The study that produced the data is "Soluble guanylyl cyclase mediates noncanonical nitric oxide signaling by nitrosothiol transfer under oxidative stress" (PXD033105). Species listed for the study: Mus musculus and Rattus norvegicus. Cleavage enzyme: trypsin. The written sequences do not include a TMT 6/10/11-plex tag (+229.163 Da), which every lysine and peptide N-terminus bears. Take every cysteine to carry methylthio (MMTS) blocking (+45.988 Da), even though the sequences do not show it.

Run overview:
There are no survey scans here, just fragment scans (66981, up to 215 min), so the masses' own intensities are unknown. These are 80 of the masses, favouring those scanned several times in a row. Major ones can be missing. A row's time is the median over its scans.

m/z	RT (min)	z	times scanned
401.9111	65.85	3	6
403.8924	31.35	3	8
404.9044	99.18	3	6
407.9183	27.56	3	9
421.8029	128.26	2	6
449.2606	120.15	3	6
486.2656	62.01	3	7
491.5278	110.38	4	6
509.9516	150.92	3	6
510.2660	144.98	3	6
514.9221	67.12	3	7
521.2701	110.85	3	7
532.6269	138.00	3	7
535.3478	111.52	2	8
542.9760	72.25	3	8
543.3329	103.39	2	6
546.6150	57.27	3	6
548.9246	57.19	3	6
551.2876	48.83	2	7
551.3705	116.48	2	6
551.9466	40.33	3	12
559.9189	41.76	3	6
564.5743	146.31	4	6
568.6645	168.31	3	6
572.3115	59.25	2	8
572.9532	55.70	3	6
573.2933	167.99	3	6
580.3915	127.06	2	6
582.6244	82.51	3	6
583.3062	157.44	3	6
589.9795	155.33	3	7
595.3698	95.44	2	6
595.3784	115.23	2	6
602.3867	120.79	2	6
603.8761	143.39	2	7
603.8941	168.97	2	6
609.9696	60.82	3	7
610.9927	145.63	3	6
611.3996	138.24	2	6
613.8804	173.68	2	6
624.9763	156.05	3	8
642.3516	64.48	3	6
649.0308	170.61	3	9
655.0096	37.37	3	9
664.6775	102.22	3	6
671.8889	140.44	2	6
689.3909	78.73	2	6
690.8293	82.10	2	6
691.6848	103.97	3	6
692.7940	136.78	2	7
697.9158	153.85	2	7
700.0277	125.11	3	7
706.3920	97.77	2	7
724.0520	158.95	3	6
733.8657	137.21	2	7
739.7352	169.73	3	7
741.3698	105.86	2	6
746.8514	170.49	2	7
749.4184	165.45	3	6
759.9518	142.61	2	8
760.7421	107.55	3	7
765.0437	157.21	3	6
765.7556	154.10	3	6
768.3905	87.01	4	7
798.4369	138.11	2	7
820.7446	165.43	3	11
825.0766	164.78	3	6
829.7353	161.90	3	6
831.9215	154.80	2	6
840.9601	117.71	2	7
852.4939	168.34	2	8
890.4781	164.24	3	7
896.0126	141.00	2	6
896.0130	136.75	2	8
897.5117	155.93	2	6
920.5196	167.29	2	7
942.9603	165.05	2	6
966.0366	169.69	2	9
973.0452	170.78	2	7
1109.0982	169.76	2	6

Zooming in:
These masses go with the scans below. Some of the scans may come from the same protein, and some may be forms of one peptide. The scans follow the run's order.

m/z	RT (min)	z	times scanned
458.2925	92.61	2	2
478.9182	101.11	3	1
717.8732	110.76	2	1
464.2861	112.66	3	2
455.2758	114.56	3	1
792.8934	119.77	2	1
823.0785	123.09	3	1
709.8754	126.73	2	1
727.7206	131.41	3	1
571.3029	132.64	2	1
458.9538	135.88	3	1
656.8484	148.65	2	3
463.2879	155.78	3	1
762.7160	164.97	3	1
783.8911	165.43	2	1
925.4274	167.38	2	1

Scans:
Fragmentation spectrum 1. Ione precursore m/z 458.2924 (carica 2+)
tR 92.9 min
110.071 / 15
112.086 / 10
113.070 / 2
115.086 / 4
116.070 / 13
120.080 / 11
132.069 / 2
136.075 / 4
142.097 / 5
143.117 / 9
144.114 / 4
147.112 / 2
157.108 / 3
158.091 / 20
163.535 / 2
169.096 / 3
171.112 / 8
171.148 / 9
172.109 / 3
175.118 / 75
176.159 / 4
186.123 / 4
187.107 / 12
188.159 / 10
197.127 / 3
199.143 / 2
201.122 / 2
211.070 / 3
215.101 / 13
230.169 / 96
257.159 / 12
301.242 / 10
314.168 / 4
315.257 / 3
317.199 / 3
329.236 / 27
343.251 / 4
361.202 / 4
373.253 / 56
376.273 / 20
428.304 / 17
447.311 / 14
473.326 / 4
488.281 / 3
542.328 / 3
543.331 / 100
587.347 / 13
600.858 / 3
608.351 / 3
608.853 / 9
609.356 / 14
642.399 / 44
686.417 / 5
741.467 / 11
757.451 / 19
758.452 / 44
Possible identities: not identified

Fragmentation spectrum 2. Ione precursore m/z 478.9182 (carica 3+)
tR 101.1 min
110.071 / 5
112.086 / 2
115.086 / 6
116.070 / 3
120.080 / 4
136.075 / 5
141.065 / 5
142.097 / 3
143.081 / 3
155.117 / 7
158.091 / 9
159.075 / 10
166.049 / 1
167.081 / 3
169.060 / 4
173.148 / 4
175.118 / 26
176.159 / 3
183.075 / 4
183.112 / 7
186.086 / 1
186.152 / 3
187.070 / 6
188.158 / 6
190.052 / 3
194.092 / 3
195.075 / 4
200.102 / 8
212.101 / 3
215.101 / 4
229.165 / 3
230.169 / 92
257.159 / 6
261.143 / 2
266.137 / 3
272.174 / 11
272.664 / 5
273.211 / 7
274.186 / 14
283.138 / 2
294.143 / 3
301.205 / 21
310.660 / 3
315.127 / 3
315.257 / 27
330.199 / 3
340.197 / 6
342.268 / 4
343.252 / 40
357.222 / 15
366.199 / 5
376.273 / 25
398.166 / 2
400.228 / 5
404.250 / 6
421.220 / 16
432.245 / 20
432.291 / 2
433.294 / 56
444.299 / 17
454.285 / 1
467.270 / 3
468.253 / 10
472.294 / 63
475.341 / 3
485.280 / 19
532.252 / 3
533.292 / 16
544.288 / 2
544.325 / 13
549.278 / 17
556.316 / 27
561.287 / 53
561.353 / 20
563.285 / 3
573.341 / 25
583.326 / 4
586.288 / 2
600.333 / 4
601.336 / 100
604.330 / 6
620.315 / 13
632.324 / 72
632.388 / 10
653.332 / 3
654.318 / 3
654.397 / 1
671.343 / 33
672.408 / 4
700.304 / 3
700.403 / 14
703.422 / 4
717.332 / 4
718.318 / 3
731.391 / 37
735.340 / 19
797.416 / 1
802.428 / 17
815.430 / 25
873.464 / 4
Possible identities:
#1 IEEVDAQM[Oxidation]VR (confidence 99%)
From: Cytochrome b-c1 complex subunit 1, mitochondrial (Uqcrc1, Q68FY0, Rattus norvegicus)
What each peak is: 175.118 [y1] | 274.186 [y2] | 421.220 [y3] | 549.278 [y4] | 620.315 [y5] | 310.660 [y5 2+] | 735.340 [y6] | 343.252 [b1] | 472.294 [b2] | 601.336 [b3] | 700.403 [b4] | 815.430 [b5] | 158.091 [y1-NH3] | 257.159 [y2-NH3] | 357.222 [y3-CH4SO] | 485.280 [y4-CH4SO] | 532.252 [y4-NH3] | 556.316 [y5-CH4SO] | 671.343 [y6-CH4SO] | 717.332 [y6-H2O] | 718.318 [y6-NH3] | 454.285 [b2-H2O] | 583.326 [b3-H2O] | 797.416 [b5-H2O] | 315.257 [a1] | 444.299 [a2] | 573.341 [a3] | 672.408 [a4] | 315.127 [int. DAQ] | 112.086 [imm R-NH3] | 230.169 [cleaved tag]

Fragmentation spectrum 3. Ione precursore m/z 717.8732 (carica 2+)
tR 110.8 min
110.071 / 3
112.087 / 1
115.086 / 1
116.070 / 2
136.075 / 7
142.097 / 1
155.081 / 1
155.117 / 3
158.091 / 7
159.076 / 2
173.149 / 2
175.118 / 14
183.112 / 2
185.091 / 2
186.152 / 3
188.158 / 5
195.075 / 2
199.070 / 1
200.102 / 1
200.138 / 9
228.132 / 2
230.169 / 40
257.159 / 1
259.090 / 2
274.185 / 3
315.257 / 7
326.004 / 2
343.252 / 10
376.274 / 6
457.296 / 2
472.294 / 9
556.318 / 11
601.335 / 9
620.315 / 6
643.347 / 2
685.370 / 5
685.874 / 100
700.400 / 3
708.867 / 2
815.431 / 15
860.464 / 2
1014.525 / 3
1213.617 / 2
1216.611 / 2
The same neutral mass as scan 2, in a different charge state, but 10 min later. The peaks in common include scan 2's b1, b2, b3, b4, b5, y1, y2 and y5.
Possible identities:
#1 IEEVDAQM[Oxidation]VR (confidence 99%)
From: Cytochrome b-c1 complex subunit 1, mitochondrial (Uqcrc1, Q68FY0, Rattus norvegicus)
What each peak is: 175.118 [y1] | 274.185 [y2] | 620.315 [y5] | 343.252 [b1] | 472.294 [b2] | 601.335 [b3] | 700.400 [b4] | 815.431 [b5] | 1014.525 [b7] | 158.091 [y1-NH3] | 257.159 [y2-NH3] | 556.318 [y5-CH4SO] | 315.257 [a1] | 685.874 [parent-CH4SO 2+] | 708.867 [parent-H2O 2+] | 112.087 [imm R-NH3] | 230.169 [cleaved tag]

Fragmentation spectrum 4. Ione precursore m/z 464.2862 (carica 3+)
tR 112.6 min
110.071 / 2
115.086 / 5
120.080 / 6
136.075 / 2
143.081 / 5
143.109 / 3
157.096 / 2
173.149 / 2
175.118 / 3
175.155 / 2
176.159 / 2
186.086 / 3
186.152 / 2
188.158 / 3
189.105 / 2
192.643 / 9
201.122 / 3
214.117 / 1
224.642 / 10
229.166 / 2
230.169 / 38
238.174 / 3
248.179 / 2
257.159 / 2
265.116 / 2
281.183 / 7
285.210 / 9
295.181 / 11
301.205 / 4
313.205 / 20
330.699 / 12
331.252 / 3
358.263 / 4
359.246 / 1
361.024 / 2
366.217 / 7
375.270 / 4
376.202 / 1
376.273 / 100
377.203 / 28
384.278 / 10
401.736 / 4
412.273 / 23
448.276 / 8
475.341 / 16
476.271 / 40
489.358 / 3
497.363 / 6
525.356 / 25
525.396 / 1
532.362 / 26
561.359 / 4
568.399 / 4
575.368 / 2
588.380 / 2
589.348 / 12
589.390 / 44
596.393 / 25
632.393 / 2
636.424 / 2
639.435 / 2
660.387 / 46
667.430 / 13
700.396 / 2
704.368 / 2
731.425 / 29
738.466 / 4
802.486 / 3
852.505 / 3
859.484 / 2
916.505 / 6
Possible identities:
#1 M[Oxidation]VLAAAGGVK (confidence 99%)
From: Cytochrome b-c1 complex subunit 1, mitochondrial (Uqcrc1, Q68FY0, Rattus norvegicus)
What each peak is: 376.273 [y1] | 475.341 [y2] | 238.174 [y2 2+] | 532.362 [y3] | 802.486 [y7] | 377.203 [b1] | 476.271 [b2] | 589.348 [b3] | 660.387 [b4] | 731.425 [b5] | 859.484 [b7] | 916.505 [b8] | 358.263 [y1-H2O] | 359.246 [y1-NH3] | 412.273 [b2-CH4SO] | 525.356 [b3-CH4SO] | 596.393 [b4-CH4SO] | 667.430 [b5-CH4SO] | 738.466 [b6-CH4SO] | 852.505 [b8-CH4SO] | 448.276 [a2] | 561.359 [a3] | 632.393 [a4] | 115.086 [int. AA-CO] | 143.081 [int. AA] | 157.096 [int. GV] | 186.086 [int. AGG] | 214.117 [int. AAA] | 230.169 [cleaved tag]

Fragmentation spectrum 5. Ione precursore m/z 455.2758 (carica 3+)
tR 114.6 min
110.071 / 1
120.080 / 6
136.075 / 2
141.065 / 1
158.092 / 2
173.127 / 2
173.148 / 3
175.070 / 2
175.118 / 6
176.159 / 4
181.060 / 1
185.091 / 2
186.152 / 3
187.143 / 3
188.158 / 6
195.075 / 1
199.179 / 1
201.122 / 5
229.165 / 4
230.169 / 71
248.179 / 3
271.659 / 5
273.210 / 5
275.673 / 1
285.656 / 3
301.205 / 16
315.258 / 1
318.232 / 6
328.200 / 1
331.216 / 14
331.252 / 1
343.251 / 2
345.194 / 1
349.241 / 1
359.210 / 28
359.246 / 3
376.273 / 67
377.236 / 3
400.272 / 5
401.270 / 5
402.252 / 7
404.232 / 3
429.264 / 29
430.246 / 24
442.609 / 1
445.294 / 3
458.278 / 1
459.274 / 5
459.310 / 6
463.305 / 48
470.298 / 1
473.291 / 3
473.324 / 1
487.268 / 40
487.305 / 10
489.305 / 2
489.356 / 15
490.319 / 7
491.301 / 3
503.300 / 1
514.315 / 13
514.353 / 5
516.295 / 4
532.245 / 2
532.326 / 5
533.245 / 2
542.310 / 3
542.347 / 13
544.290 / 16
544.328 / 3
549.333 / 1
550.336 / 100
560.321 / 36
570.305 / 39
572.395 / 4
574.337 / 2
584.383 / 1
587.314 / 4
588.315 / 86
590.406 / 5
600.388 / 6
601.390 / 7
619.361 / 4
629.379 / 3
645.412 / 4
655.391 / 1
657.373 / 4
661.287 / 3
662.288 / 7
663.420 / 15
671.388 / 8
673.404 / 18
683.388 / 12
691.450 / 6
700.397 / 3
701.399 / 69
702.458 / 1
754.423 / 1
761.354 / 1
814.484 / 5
Possible identities:
#1 EAGTLLSSK (confidence 99%)
From: Ankyrin repeat and MYND domain-containing protein 2 (Ankmy2, A0A0G2K8N6, Rattus norvegicus)
What each peak is: 376.273 [y1] | 463.305 [y2] | 550.336 [y3] | 275.673 [y3 2+] | 663.420 [y4] | 359.210 [b1] | 430.246 [b2] | 487.268 [b3] | 588.315 [b4] | 701.399 [b5] | 814.484 [b6] | 359.246 [y1-NH3] | 445.294 [y2-H2O] | 532.326 [y3-H2O] | 645.412 [y4-H2O] | 570.305 [b4-H2O] | 683.388 [b5-H2O] | 331.216 [a1] | 402.252 [a2] | 459.274 [a3] | 560.321 [a4] | 673.404 [a5] | 173.127 [int. LS-CO] | 175.070 [int. SS] | 201.122 [int. LS] | 230.169 [cleaved tag]
Likely co-fragmented peptide: LGSLVENNER (3+, m/z 453.92): 175.118 [y1] | 400.272 [b2] | 487.305 [b3] | 532.245 [y4] | 600.388 [b4] | 661.287 [y5]

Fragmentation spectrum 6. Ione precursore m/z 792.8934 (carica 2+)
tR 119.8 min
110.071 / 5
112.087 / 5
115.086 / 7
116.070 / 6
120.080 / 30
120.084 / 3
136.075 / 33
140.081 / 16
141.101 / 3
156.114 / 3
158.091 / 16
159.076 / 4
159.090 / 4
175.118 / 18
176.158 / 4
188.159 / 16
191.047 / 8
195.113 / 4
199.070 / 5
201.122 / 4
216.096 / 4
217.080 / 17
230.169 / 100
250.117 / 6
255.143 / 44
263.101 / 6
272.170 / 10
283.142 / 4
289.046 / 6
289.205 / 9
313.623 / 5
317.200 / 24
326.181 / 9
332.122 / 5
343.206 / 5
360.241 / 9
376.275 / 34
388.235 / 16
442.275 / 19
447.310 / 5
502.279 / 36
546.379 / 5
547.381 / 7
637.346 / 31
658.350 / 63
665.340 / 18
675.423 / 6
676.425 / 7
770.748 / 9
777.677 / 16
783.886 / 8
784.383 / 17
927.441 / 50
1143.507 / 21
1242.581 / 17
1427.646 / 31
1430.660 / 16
Possible identities:
#1 SANYFDSEVAPR (confidence 99%)
From: Bifunctional heparan sulfate N-deacetylase/N-sulfotransferase 1 (Ndst1, Q02353, Rattus norvegicus)
What each peak is: 175.118 [y1] | 272.170 [y2] | 343.206 [y3] | 442.275 [y4] | 658.350 [y6] | 317.200 [b1] | 388.235 [b2] | 502.279 [b3] | 665.340 [b4] | 927.441 [b6] | 1143.507 [b8] | 1242.581 [b9] | 158.091 [y1-NH3] | 255.143 [y2-NH3] | 326.181 [y3-NH3] | 289.205 [a1] | 360.241 [a2] | 637.346 [a4] | 783.886 [parent-H2O 2+] | 784.383 [parent-NH3 2+] | 199.070 [int. SE-H2O] | 217.080 [int. SE] | 263.101 [int. FD] | 112.087 [imm R-NH3] | 120.080 [imm F] | 136.075 [imm Y] | 230.169 [cleaved tag]

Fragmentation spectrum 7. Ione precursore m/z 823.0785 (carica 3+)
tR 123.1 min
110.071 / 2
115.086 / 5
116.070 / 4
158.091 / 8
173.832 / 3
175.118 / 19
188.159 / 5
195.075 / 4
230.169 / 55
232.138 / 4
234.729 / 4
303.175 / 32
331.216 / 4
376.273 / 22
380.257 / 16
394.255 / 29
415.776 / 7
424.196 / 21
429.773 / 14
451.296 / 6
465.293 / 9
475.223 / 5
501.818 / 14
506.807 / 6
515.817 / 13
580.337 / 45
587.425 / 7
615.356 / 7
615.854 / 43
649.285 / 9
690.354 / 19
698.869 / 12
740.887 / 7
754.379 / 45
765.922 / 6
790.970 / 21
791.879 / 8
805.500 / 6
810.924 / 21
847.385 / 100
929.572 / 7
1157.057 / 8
Possible identities:
#1 KAEAATEACQLPTSSGDAGR (confidence 99%)
From: DCN1-like protein 3 (Dcun1d3, Q4V8B2, Rattus norvegicus)
What each peak is: 175.118 [y1] | 232.138 [y2] | 303.175 [y3] | 475.223 [y5] | 649.285 [y7] | 847.385 [y9] | 424.196 [y9 2+] | 587.425 [b1] | 394.255 [b3 2+] | 429.773 [b4 2+] | 929.572 [b5] | 465.293 [b5 2+] | 515.817 [b6 2+] | 580.337 [b7 2+] | 615.854 [b8 2+] | 690.354 [b9 2+] | 754.379 [b10 2+] | 810.924 [b11 2+] | 158.091 [y1-NH3] | 506.807 [b6-H2O 2+] | 230.169 [cleaved tag]

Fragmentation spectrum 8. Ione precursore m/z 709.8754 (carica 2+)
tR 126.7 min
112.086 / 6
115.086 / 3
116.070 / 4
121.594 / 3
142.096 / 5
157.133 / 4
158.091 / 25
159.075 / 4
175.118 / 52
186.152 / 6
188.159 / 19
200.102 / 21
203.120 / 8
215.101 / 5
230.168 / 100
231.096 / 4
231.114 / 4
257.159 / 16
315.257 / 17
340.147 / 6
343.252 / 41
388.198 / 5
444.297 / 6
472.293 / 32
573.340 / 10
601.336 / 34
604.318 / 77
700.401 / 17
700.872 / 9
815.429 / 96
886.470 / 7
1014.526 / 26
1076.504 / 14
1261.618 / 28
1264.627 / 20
Against scan 3, the neutral mass is about 16.00 Da lighter. The peaks in common include scan 3's b1, b2, b3, b4, b5, b7 and y1. Shifted by that mass: that scan's y5 to 604.318.
Possible identities:
#1 IEEVDAQMVR (confidence 99%)
From: Cytochrome b-c1 complex subunit 1, mitochondrial (Uqcrc1, Q68FY0, Rattus norvegicus)
What each peak is: 175.118 [y1] | 604.318 [y5] | 1076.504 [y9] | 343.252 [b1] | 472.293 [b2] | 601.336 [b3] | 700.401 [b4] | 815.429 [b5] | 886.470 [b6] | 1014.526 [b7] | 158.091 [y1-NH3] | 257.159 [y2-NH3] | 388.198 [y3-NH3] | 315.257 [a1] | 444.297 [a2] | 573.340 [a3] | 700.872 [parent-H2O 2+] | 200.102 [int. AQ] | 203.120 [int. MV-CO] | 215.101 [int. VD] | 231.114 [int. MV] | 112.086 [imm R-NH3] | 230.168 [cleaved tag]

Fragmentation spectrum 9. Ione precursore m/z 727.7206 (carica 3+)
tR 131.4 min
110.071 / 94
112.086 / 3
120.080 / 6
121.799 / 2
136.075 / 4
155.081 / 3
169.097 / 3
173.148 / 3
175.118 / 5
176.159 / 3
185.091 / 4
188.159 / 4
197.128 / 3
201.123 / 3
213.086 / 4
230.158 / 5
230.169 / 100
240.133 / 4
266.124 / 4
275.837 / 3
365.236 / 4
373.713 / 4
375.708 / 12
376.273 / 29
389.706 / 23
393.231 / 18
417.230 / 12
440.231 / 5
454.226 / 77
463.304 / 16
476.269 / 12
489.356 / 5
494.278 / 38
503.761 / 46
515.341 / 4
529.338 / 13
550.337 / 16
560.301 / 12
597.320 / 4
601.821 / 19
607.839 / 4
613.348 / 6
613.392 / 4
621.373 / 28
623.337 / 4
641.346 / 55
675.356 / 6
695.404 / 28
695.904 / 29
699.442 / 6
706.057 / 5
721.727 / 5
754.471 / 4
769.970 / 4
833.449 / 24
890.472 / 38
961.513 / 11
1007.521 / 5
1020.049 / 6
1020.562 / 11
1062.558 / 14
Possible identities:
#1 YTFHEVITAGPDASSK (confidence 99%)
From: Bifunctional heparan sulfate N-deacetylase/N-sulfotransferase 1 (Ndst1, Q02353, Rattus norvegicus)
What each peak is: 376.273 [y1] | 463.304 [y2] | 550.337 [y3] | 621.373 [y4] | 833.449 [y6] | 417.230 [y6 2+] | 890.472 [y7] | 961.513 [y8] | 1062.558 [y9] | 393.231 [b1] | 494.278 [b2] | 641.346 [b3] | 389.706 [b4 2+] | 454.226 [b5 2+] | 503.761 [b6 2+] | 560.301 [b7 2+] | 476.269 [b2-H2O] | 623.337 [b3-H2O] | 601.821 [b8-H2O 2+] | 365.236 [a1] | 613.348 [a3] | 155.081 [int. GP] | 185.091 [int. PD-CO] | 213.086 [int. PD] | 110.071 [imm H] | 120.080 [imm F] | 136.075 [imm Y] | 230.169 [cleaved tag]

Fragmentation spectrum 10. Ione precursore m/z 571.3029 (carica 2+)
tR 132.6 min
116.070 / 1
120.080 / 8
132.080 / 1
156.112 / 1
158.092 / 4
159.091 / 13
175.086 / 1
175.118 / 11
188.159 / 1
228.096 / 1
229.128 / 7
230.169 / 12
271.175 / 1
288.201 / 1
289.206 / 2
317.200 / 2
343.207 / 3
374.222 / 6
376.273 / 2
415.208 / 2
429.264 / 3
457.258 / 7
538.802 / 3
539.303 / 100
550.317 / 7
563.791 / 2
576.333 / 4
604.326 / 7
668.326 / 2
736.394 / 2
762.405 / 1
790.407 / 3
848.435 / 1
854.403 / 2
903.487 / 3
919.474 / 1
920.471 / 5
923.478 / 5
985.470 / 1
Possible identities:
#1 SGM[Oxidation]FWLR (confidence 99%)
From: Cytochrome b-c1 complex subunit 1, mitochondrial (Uqcrc1, Q68FY0, Rattus norvegicus)
What each peak is: 175.118 [y1] | 288.201 [y2] | 317.200 [b1] | 374.222 [b2] | 668.326 [b4] | 854.403 [b5] | 158.092 [y1-NH3] | 271.175 [y2-NH3] | 457.258 [y3-NH3] | 604.326 [y4-NH3] | 790.407 [b5-CH4SO] | 903.487 [b6-CH4SO] | 289.206 [a1] | 539.303 [parent-CH4SO 2+] | 120.080 [imm F] | 159.091 [imm W] | 230.169 [cleaved tag]

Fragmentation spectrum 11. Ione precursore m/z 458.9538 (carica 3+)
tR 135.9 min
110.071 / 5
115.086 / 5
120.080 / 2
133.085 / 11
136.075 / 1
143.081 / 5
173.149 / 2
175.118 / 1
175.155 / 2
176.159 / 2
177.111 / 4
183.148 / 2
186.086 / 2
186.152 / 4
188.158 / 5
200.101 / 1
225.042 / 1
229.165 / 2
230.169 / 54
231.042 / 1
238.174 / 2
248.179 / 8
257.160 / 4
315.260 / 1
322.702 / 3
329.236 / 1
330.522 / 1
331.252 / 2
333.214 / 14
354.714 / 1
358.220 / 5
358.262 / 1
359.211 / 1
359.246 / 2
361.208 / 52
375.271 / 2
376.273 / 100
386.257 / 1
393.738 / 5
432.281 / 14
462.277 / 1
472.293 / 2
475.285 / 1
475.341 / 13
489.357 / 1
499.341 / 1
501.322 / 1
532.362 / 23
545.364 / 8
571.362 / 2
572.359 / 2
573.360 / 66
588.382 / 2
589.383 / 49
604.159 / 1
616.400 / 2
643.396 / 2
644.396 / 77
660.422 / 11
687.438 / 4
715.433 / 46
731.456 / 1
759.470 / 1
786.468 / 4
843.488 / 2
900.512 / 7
Relative to scan 4, the neutral mass is about 16.00 Da lighter. Recurring here: scan 4's y1, y2, y2 2+ and y3. Moved by the same mass: scan 4's b1 to 361.208, b3 to 573.360, b4 to 644.396, b5 to 715.433, b7 to 843.488.
Possible identities:
#1 MVLAAAGGVK (confidence 99%)
From: Cytochrome b-c1 complex subunit 1, mitochondrial (Uqcrc1, Q68FY0, Rattus norvegicus)
What each peak is: 376.273 [y1] | 475.341 [y2] | 238.174 [y2 2+] | 532.362 [y3] | 589.383 [y4] | 660.422 [y5] | 731.456 [y6] | 361.208 [b1] | 573.360 [b3] | 644.396 [b4] | 715.433 [b5] | 786.468 [b6] | 843.488 [b7] | 900.512 [b8] | 358.262 [y1-H2O] | 359.246 [y1-NH3] | 572.359 [y4-NH3] | 643.396 [y5-NH3] | 333.214 [a1] | 432.281 [a2] | 545.364 [a3] | 616.400 [a4] | 687.438 [a5] | 115.086 [int. AA-CO] | 143.081 [int. AA] | 186.086 [int. AGG] | 200.101 [int. AAG] | 230.169 [cleaved tag]

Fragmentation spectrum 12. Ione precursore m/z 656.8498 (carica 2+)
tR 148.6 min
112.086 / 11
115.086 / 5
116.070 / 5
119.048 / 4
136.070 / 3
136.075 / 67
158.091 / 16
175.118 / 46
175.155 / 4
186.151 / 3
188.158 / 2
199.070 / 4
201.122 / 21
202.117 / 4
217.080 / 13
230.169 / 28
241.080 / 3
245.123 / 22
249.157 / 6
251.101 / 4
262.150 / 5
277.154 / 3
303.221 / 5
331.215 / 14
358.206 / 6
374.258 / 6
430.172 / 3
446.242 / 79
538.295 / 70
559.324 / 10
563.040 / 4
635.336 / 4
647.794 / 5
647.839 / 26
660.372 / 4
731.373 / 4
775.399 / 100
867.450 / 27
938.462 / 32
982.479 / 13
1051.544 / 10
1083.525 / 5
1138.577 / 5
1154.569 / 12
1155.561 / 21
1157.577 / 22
Possible identities:
#1 TDLTDYLSR (confidence 99%)
From: Cytochrome b-c1 complex subunit 1, mitochondrial (Uqcrc1, Q68FY0, Rattus norvegicus)
What each peak is: 175.118 [y1] | 262.150 [y2] | 538.295 [y4] | 867.450 [y7] | 982.479 [y8] | 331.215 [b1] | 446.242 [b2] | 559.324 [b3] | 660.372 [b4] | 775.399 [b5] | 938.462 [b6] | 1051.544 [b7] | 1138.577 [b8] | 158.091 [y1-NH3] | 245.123 [y2-NH3] | 358.206 [y3-NH3] | 303.221 [a1] | 647.839 [parent-H2O 2+] | 199.070 [int. TD-H2O] | 201.122 [int. LS] | 217.080 [int. TD] | 249.157 [int. YL-CO] | 277.154 [int. YL] | 112.086 [imm R-NH3] | 136.075 [imm Y] | 230.169 [cleaved tag]

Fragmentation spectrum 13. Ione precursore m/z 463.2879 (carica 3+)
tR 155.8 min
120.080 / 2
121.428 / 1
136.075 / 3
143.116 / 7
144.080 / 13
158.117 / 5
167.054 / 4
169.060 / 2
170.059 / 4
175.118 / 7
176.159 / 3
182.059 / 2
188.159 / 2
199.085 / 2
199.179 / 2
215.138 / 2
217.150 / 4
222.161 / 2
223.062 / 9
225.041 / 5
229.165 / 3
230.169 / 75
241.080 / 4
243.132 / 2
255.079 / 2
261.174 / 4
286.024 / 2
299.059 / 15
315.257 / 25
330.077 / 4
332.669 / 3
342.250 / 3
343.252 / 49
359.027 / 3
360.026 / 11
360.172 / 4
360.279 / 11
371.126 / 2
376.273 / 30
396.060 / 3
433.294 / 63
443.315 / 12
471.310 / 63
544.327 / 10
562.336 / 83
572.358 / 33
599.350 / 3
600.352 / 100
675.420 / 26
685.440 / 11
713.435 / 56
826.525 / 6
Possible identities: no reliable match

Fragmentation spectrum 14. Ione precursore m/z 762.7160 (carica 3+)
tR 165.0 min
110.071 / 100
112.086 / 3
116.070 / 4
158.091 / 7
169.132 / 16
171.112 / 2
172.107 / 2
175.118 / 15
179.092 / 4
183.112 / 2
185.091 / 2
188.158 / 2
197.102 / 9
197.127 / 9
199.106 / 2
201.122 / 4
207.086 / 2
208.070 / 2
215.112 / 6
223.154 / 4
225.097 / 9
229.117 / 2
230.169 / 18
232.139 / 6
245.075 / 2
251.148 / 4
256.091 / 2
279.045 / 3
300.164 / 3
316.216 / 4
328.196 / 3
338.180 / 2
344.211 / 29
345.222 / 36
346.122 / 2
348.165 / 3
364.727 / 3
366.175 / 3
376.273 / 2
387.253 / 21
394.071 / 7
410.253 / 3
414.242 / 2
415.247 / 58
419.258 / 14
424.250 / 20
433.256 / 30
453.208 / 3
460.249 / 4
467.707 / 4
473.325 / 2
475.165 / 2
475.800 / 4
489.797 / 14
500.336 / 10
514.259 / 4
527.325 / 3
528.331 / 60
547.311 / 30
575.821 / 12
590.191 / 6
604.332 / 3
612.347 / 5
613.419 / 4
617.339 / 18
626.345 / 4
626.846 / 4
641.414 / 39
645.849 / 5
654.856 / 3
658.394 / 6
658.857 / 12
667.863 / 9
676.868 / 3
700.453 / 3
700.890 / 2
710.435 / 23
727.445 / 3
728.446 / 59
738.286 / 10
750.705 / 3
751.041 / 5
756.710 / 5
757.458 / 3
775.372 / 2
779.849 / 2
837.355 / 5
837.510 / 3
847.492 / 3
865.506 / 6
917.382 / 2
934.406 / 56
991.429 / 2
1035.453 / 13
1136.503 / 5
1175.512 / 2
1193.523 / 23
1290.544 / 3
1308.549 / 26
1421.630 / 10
Possible identities:
#1 NALISHLDGTTPVCEDIGR (confidence 99%)
From: Cytochrome b-c1 complex subunit 1, mitochondrial (Uqcrc1, Q68FY0, Rattus norvegicus)
What each peak is: 175.118 [y1] | 232.139 [y2] | 345.222 [y3] | 460.249 [y4] | 738.286 [y6] | 837.355 [y7] | 934.406 [y8] | 467.707 [y8 2+] | 1035.453 [y9] | 1136.503 [y10] | 1193.523 [y11] | 1308.549 [y12] | 1421.630 [y13] | 779.849 [y14 2+] | 344.211 [b1] | 415.247 [b2] | 528.331 [b3] | 641.414 [b4] | 728.446 [b5] | 865.506 [b6] | 433.256 [b6 2+] | 489.797 [b7 2+] | 547.311 [b8 2+] | 575.821 [b9 2+] | 626.345 [b10 2+] | 676.868 [b11 2+] | 158.091 [y1-NH3] | 215.112 [y2-NH3] | 328.196 [y3-NH3] | 917.382 [y8-NH3] | 1175.512 [y11-H2O] | 1290.544 [y12-H2O] | 710.435 [b5-H2O] | 847.492 [b6-H2O] | 424.250 [b6-H2O 2+] | 617.339 [b10-H2O 2+] | 667.863 [b11-H2O 2+] | 316.216 [a1] | 387.253 [a2] | 500.336 [a3] | 613.419 [a4] | 700.453 [a5] | 837.510 [a6] | 756.710 [parent-H2O 3+] | 169.132 [int. PV-CO] | 171.112 [int. IG] | 183.112 [int. IS-H2O] | 197.102 [int. SH-CO] | 197.127 [int. PV] | 199.106 [int. TP] | 201.122 [int. IS] | 207.086 [int. SH-H2O] | 223.154 [int. HL-CO] | 225.097 [int. SH] | 229.117 [int. LD] | 245.075 [int. ED] | 251.148 [int. HL] | 279.045 [int. CE] | 338.180 [int. ISH] | 346.122 [int. PVC] | 366.175 [int. HLD] | 394.071 [int. CED] | 453.208 [int. SHLD] | 475.165 [int. PVCE] | 590.191 [int. PVCED] | 110.071 [imm H] | 112.086 [imm R-NH3] | 230.169 [cleaved tag] | 626.846 [b10 2+ iso1]

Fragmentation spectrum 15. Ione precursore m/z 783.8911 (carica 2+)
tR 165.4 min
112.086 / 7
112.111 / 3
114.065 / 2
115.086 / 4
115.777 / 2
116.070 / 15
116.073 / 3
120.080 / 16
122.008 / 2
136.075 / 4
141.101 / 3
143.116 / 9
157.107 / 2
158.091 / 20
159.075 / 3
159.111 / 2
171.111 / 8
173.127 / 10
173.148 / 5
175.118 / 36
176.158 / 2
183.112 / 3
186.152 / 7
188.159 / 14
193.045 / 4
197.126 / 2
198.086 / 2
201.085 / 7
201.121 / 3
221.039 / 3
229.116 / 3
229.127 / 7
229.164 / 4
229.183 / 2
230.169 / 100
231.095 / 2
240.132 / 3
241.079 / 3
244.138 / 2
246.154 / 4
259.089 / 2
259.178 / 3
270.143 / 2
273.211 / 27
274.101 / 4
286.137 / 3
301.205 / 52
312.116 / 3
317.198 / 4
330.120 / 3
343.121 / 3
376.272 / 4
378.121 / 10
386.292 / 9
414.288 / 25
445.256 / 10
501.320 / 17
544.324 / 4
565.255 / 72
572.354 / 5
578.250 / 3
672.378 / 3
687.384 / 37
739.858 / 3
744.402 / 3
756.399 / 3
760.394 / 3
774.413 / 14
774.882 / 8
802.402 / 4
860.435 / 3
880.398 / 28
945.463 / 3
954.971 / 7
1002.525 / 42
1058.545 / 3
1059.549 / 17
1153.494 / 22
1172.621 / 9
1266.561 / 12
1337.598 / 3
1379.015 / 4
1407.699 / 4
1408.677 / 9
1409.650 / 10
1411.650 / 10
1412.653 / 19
Possible identities:
#1 AISADSIDGICAR (confidence 99%)
From: DCN1-like protein 3 (Dcun1d3, Q4V8B2, Rattus norvegicus)
What each peak is: 175.118 [y1] | 246.154 [y2] | 565.255 [y5] | 880.398 [y8] | 1153.494 [y11] | 1266.561 [y12] | 301.205 [b1] | 414.288 [b2] | 501.320 [b3] | 572.354 [b4] | 687.384 [b5] | 774.413 [b6] | 1002.525 [b8] | 1059.549 [b9] | 1172.621 [b10] | 157.107 [y1-H2O] | 158.091 [y1-NH3] | 229.127 [y2-NH3] | 378.121 [y3-NH3] | 756.399 [b6-H2O] | 273.211 [a1] | 386.292 [a2] | 774.882 [parent-H2O 2+] | 143.116 [int. GI-CO] | 159.075 [int. SA] | 171.111 [int. GI] | 173.127 [int. IS-CO] | 183.112 [int. IS-H2O] | 193.045 [int. CA-CO] | 201.121 [int. IS] | 221.039 [int. CA] | 229.116 [int. ID] | 274.101 [int. SAD] | 286.137 [int. IDG] | 112.086 [imm R-NH3] | 230.169 [cleaved tag]

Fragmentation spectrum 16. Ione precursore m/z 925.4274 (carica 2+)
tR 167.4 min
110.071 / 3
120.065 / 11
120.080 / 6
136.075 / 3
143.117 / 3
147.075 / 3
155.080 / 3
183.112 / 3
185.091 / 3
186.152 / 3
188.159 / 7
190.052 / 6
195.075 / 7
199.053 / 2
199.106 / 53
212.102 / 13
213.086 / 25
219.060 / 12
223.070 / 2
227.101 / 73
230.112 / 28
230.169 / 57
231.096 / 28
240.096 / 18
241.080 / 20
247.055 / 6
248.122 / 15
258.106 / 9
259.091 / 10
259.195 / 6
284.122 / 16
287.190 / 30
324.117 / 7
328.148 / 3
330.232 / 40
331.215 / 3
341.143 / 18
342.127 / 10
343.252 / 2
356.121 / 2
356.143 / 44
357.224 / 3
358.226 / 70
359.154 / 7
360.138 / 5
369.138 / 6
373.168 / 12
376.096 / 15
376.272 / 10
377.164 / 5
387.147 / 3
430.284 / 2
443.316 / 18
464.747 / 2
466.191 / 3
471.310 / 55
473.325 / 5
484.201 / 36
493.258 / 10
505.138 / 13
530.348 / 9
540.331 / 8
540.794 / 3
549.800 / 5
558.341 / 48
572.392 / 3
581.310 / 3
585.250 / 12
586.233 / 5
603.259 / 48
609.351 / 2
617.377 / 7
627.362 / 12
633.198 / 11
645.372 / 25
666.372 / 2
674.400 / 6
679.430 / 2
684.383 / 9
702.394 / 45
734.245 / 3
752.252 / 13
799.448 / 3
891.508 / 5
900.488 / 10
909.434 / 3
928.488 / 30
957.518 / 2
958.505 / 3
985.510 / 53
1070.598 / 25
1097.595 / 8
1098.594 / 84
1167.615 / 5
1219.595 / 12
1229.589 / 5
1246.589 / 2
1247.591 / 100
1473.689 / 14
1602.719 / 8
Possible identities:
#1 GALSSGPEGLCPEEQT (confidence 99%)
From: DCN1-like protein 3 (Dcun1d3, Q4V8B2, Rattus norvegicus)
What each peak is: 120.065 [y1] | 248.122 [y2] | 377.164 [y3] | 603.259 [y5] | 752.252 [y6] | 287.190 [b1] | 358.226 [b2] | 471.310 [b3] | 558.341 [b4] | 645.372 [b5] | 702.394 [b6] | 799.448 [b7] | 928.488 [b8] | 985.510 [b9] | 1098.594 [b10] | 1247.591 [b11] | 1473.689 [b13] | 1602.719 [b14] | 230.112 [y2-H2O] | 231.096 [y2-NH3] | 359.154 [y3-H2O] | 360.138 [y3-NH3] | 585.250 [y5-H2O] | 586.233 [y5-NH3] | 734.245 [y6-H2O] | 540.331 [b4-H2O] | 627.362 [b5-H2O] | 684.383 [b6-H2O] | 1229.589 [b11-H2O] | 259.195 [a1] | 330.232 [a2] | 443.316 [a3] | 530.348 [a4] | 617.377 [a5] | 674.400 [a6] | 900.488 [a8] | 957.518 [a9] | 1070.598 [a10] | 1219.595 [a11] | 155.080 [int. GP] | 199.106 [int. PE-CO] | 219.060 [int. CP-CO] | 227.101 [int. PE] | 240.096 [int. EQ-H2O] | 241.080 [int. EE-H2O] | 247.055 [int. CP] | 258.106 [int. EQ] | 259.091 [int. EE] | 284.122 [int. GPE] | 341.143 [int. GPEG] | 356.143 [int. PEE] | 369.138 [int. EEQ-H2O] | 376.096 [int. CPE] | 387.147 [int. EEQ] | 484.201 [int. PEEQ] | 505.138 [int. CPEE] | 230.169 [cleaved tag]

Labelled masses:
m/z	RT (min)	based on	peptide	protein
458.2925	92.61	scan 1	unassigned	-
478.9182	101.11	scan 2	IEEVDAQM[Oxidation]VR	Uqcrc1
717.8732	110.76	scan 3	IEEVDAQM[Oxidation]VR	Uqcrc1
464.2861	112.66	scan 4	M[Oxidation]VLAAAGGVK	Uqcrc1
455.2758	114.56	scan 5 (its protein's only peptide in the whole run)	EAGTLLSSK	Ankmy2 (rests on one peptide)
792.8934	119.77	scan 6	SANYFDSEVAPR	Ndst1
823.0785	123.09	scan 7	KAEAATEACQLPTSSGDAGR	Dcun1d3
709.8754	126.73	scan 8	IEEVDAQMVR	Uqcrc1
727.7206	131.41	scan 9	YTFHEVITAGPDASSK	Ndst1
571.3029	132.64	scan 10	SGM[Oxidation]FWLR	Uqcrc1
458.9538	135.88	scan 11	MVLAAAGGVK	Uqcrc1
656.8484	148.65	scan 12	TDLTDYLSR	Uqcrc1
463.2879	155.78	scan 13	unassigned	-
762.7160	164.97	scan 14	NALISHLDGTTPVCEDIGR	Uqcrc1
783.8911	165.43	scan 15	AISADSIDGICAR	Dcun1d3
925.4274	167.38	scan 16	GALSSGPEGLCPEEQT	Dcun1d3

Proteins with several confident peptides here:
- Scans 2, 3, 4, 8, 10, 11, 12 and 14: 5 peptides of Cytochrome b-c1 complex subunit 1, mitochondrial (Uqcrc1, Q68FY0, Rattus norvegicus). These scans cover residues 214-222, 229-238, 397-415, 433-442 and 473-479 of its 480 residues.
- Scans 6 and 9: 2 peptides of Bifunctional heparan sulfate N-deacetylase/N-sulfotransferase 1 (Ndst1, Q02353, Rattus norvegicus). These scans cover residues 677-688 and 728-743 of its 882 residues.
- Scans 7, 15 and 16: 3 peptides of DCN1-like protein 3 (Dcun1d3, Q4V8B2, Rattus norvegicus). These scans cover residues 58-77, 153-165 and 289-304 of its 304 residues.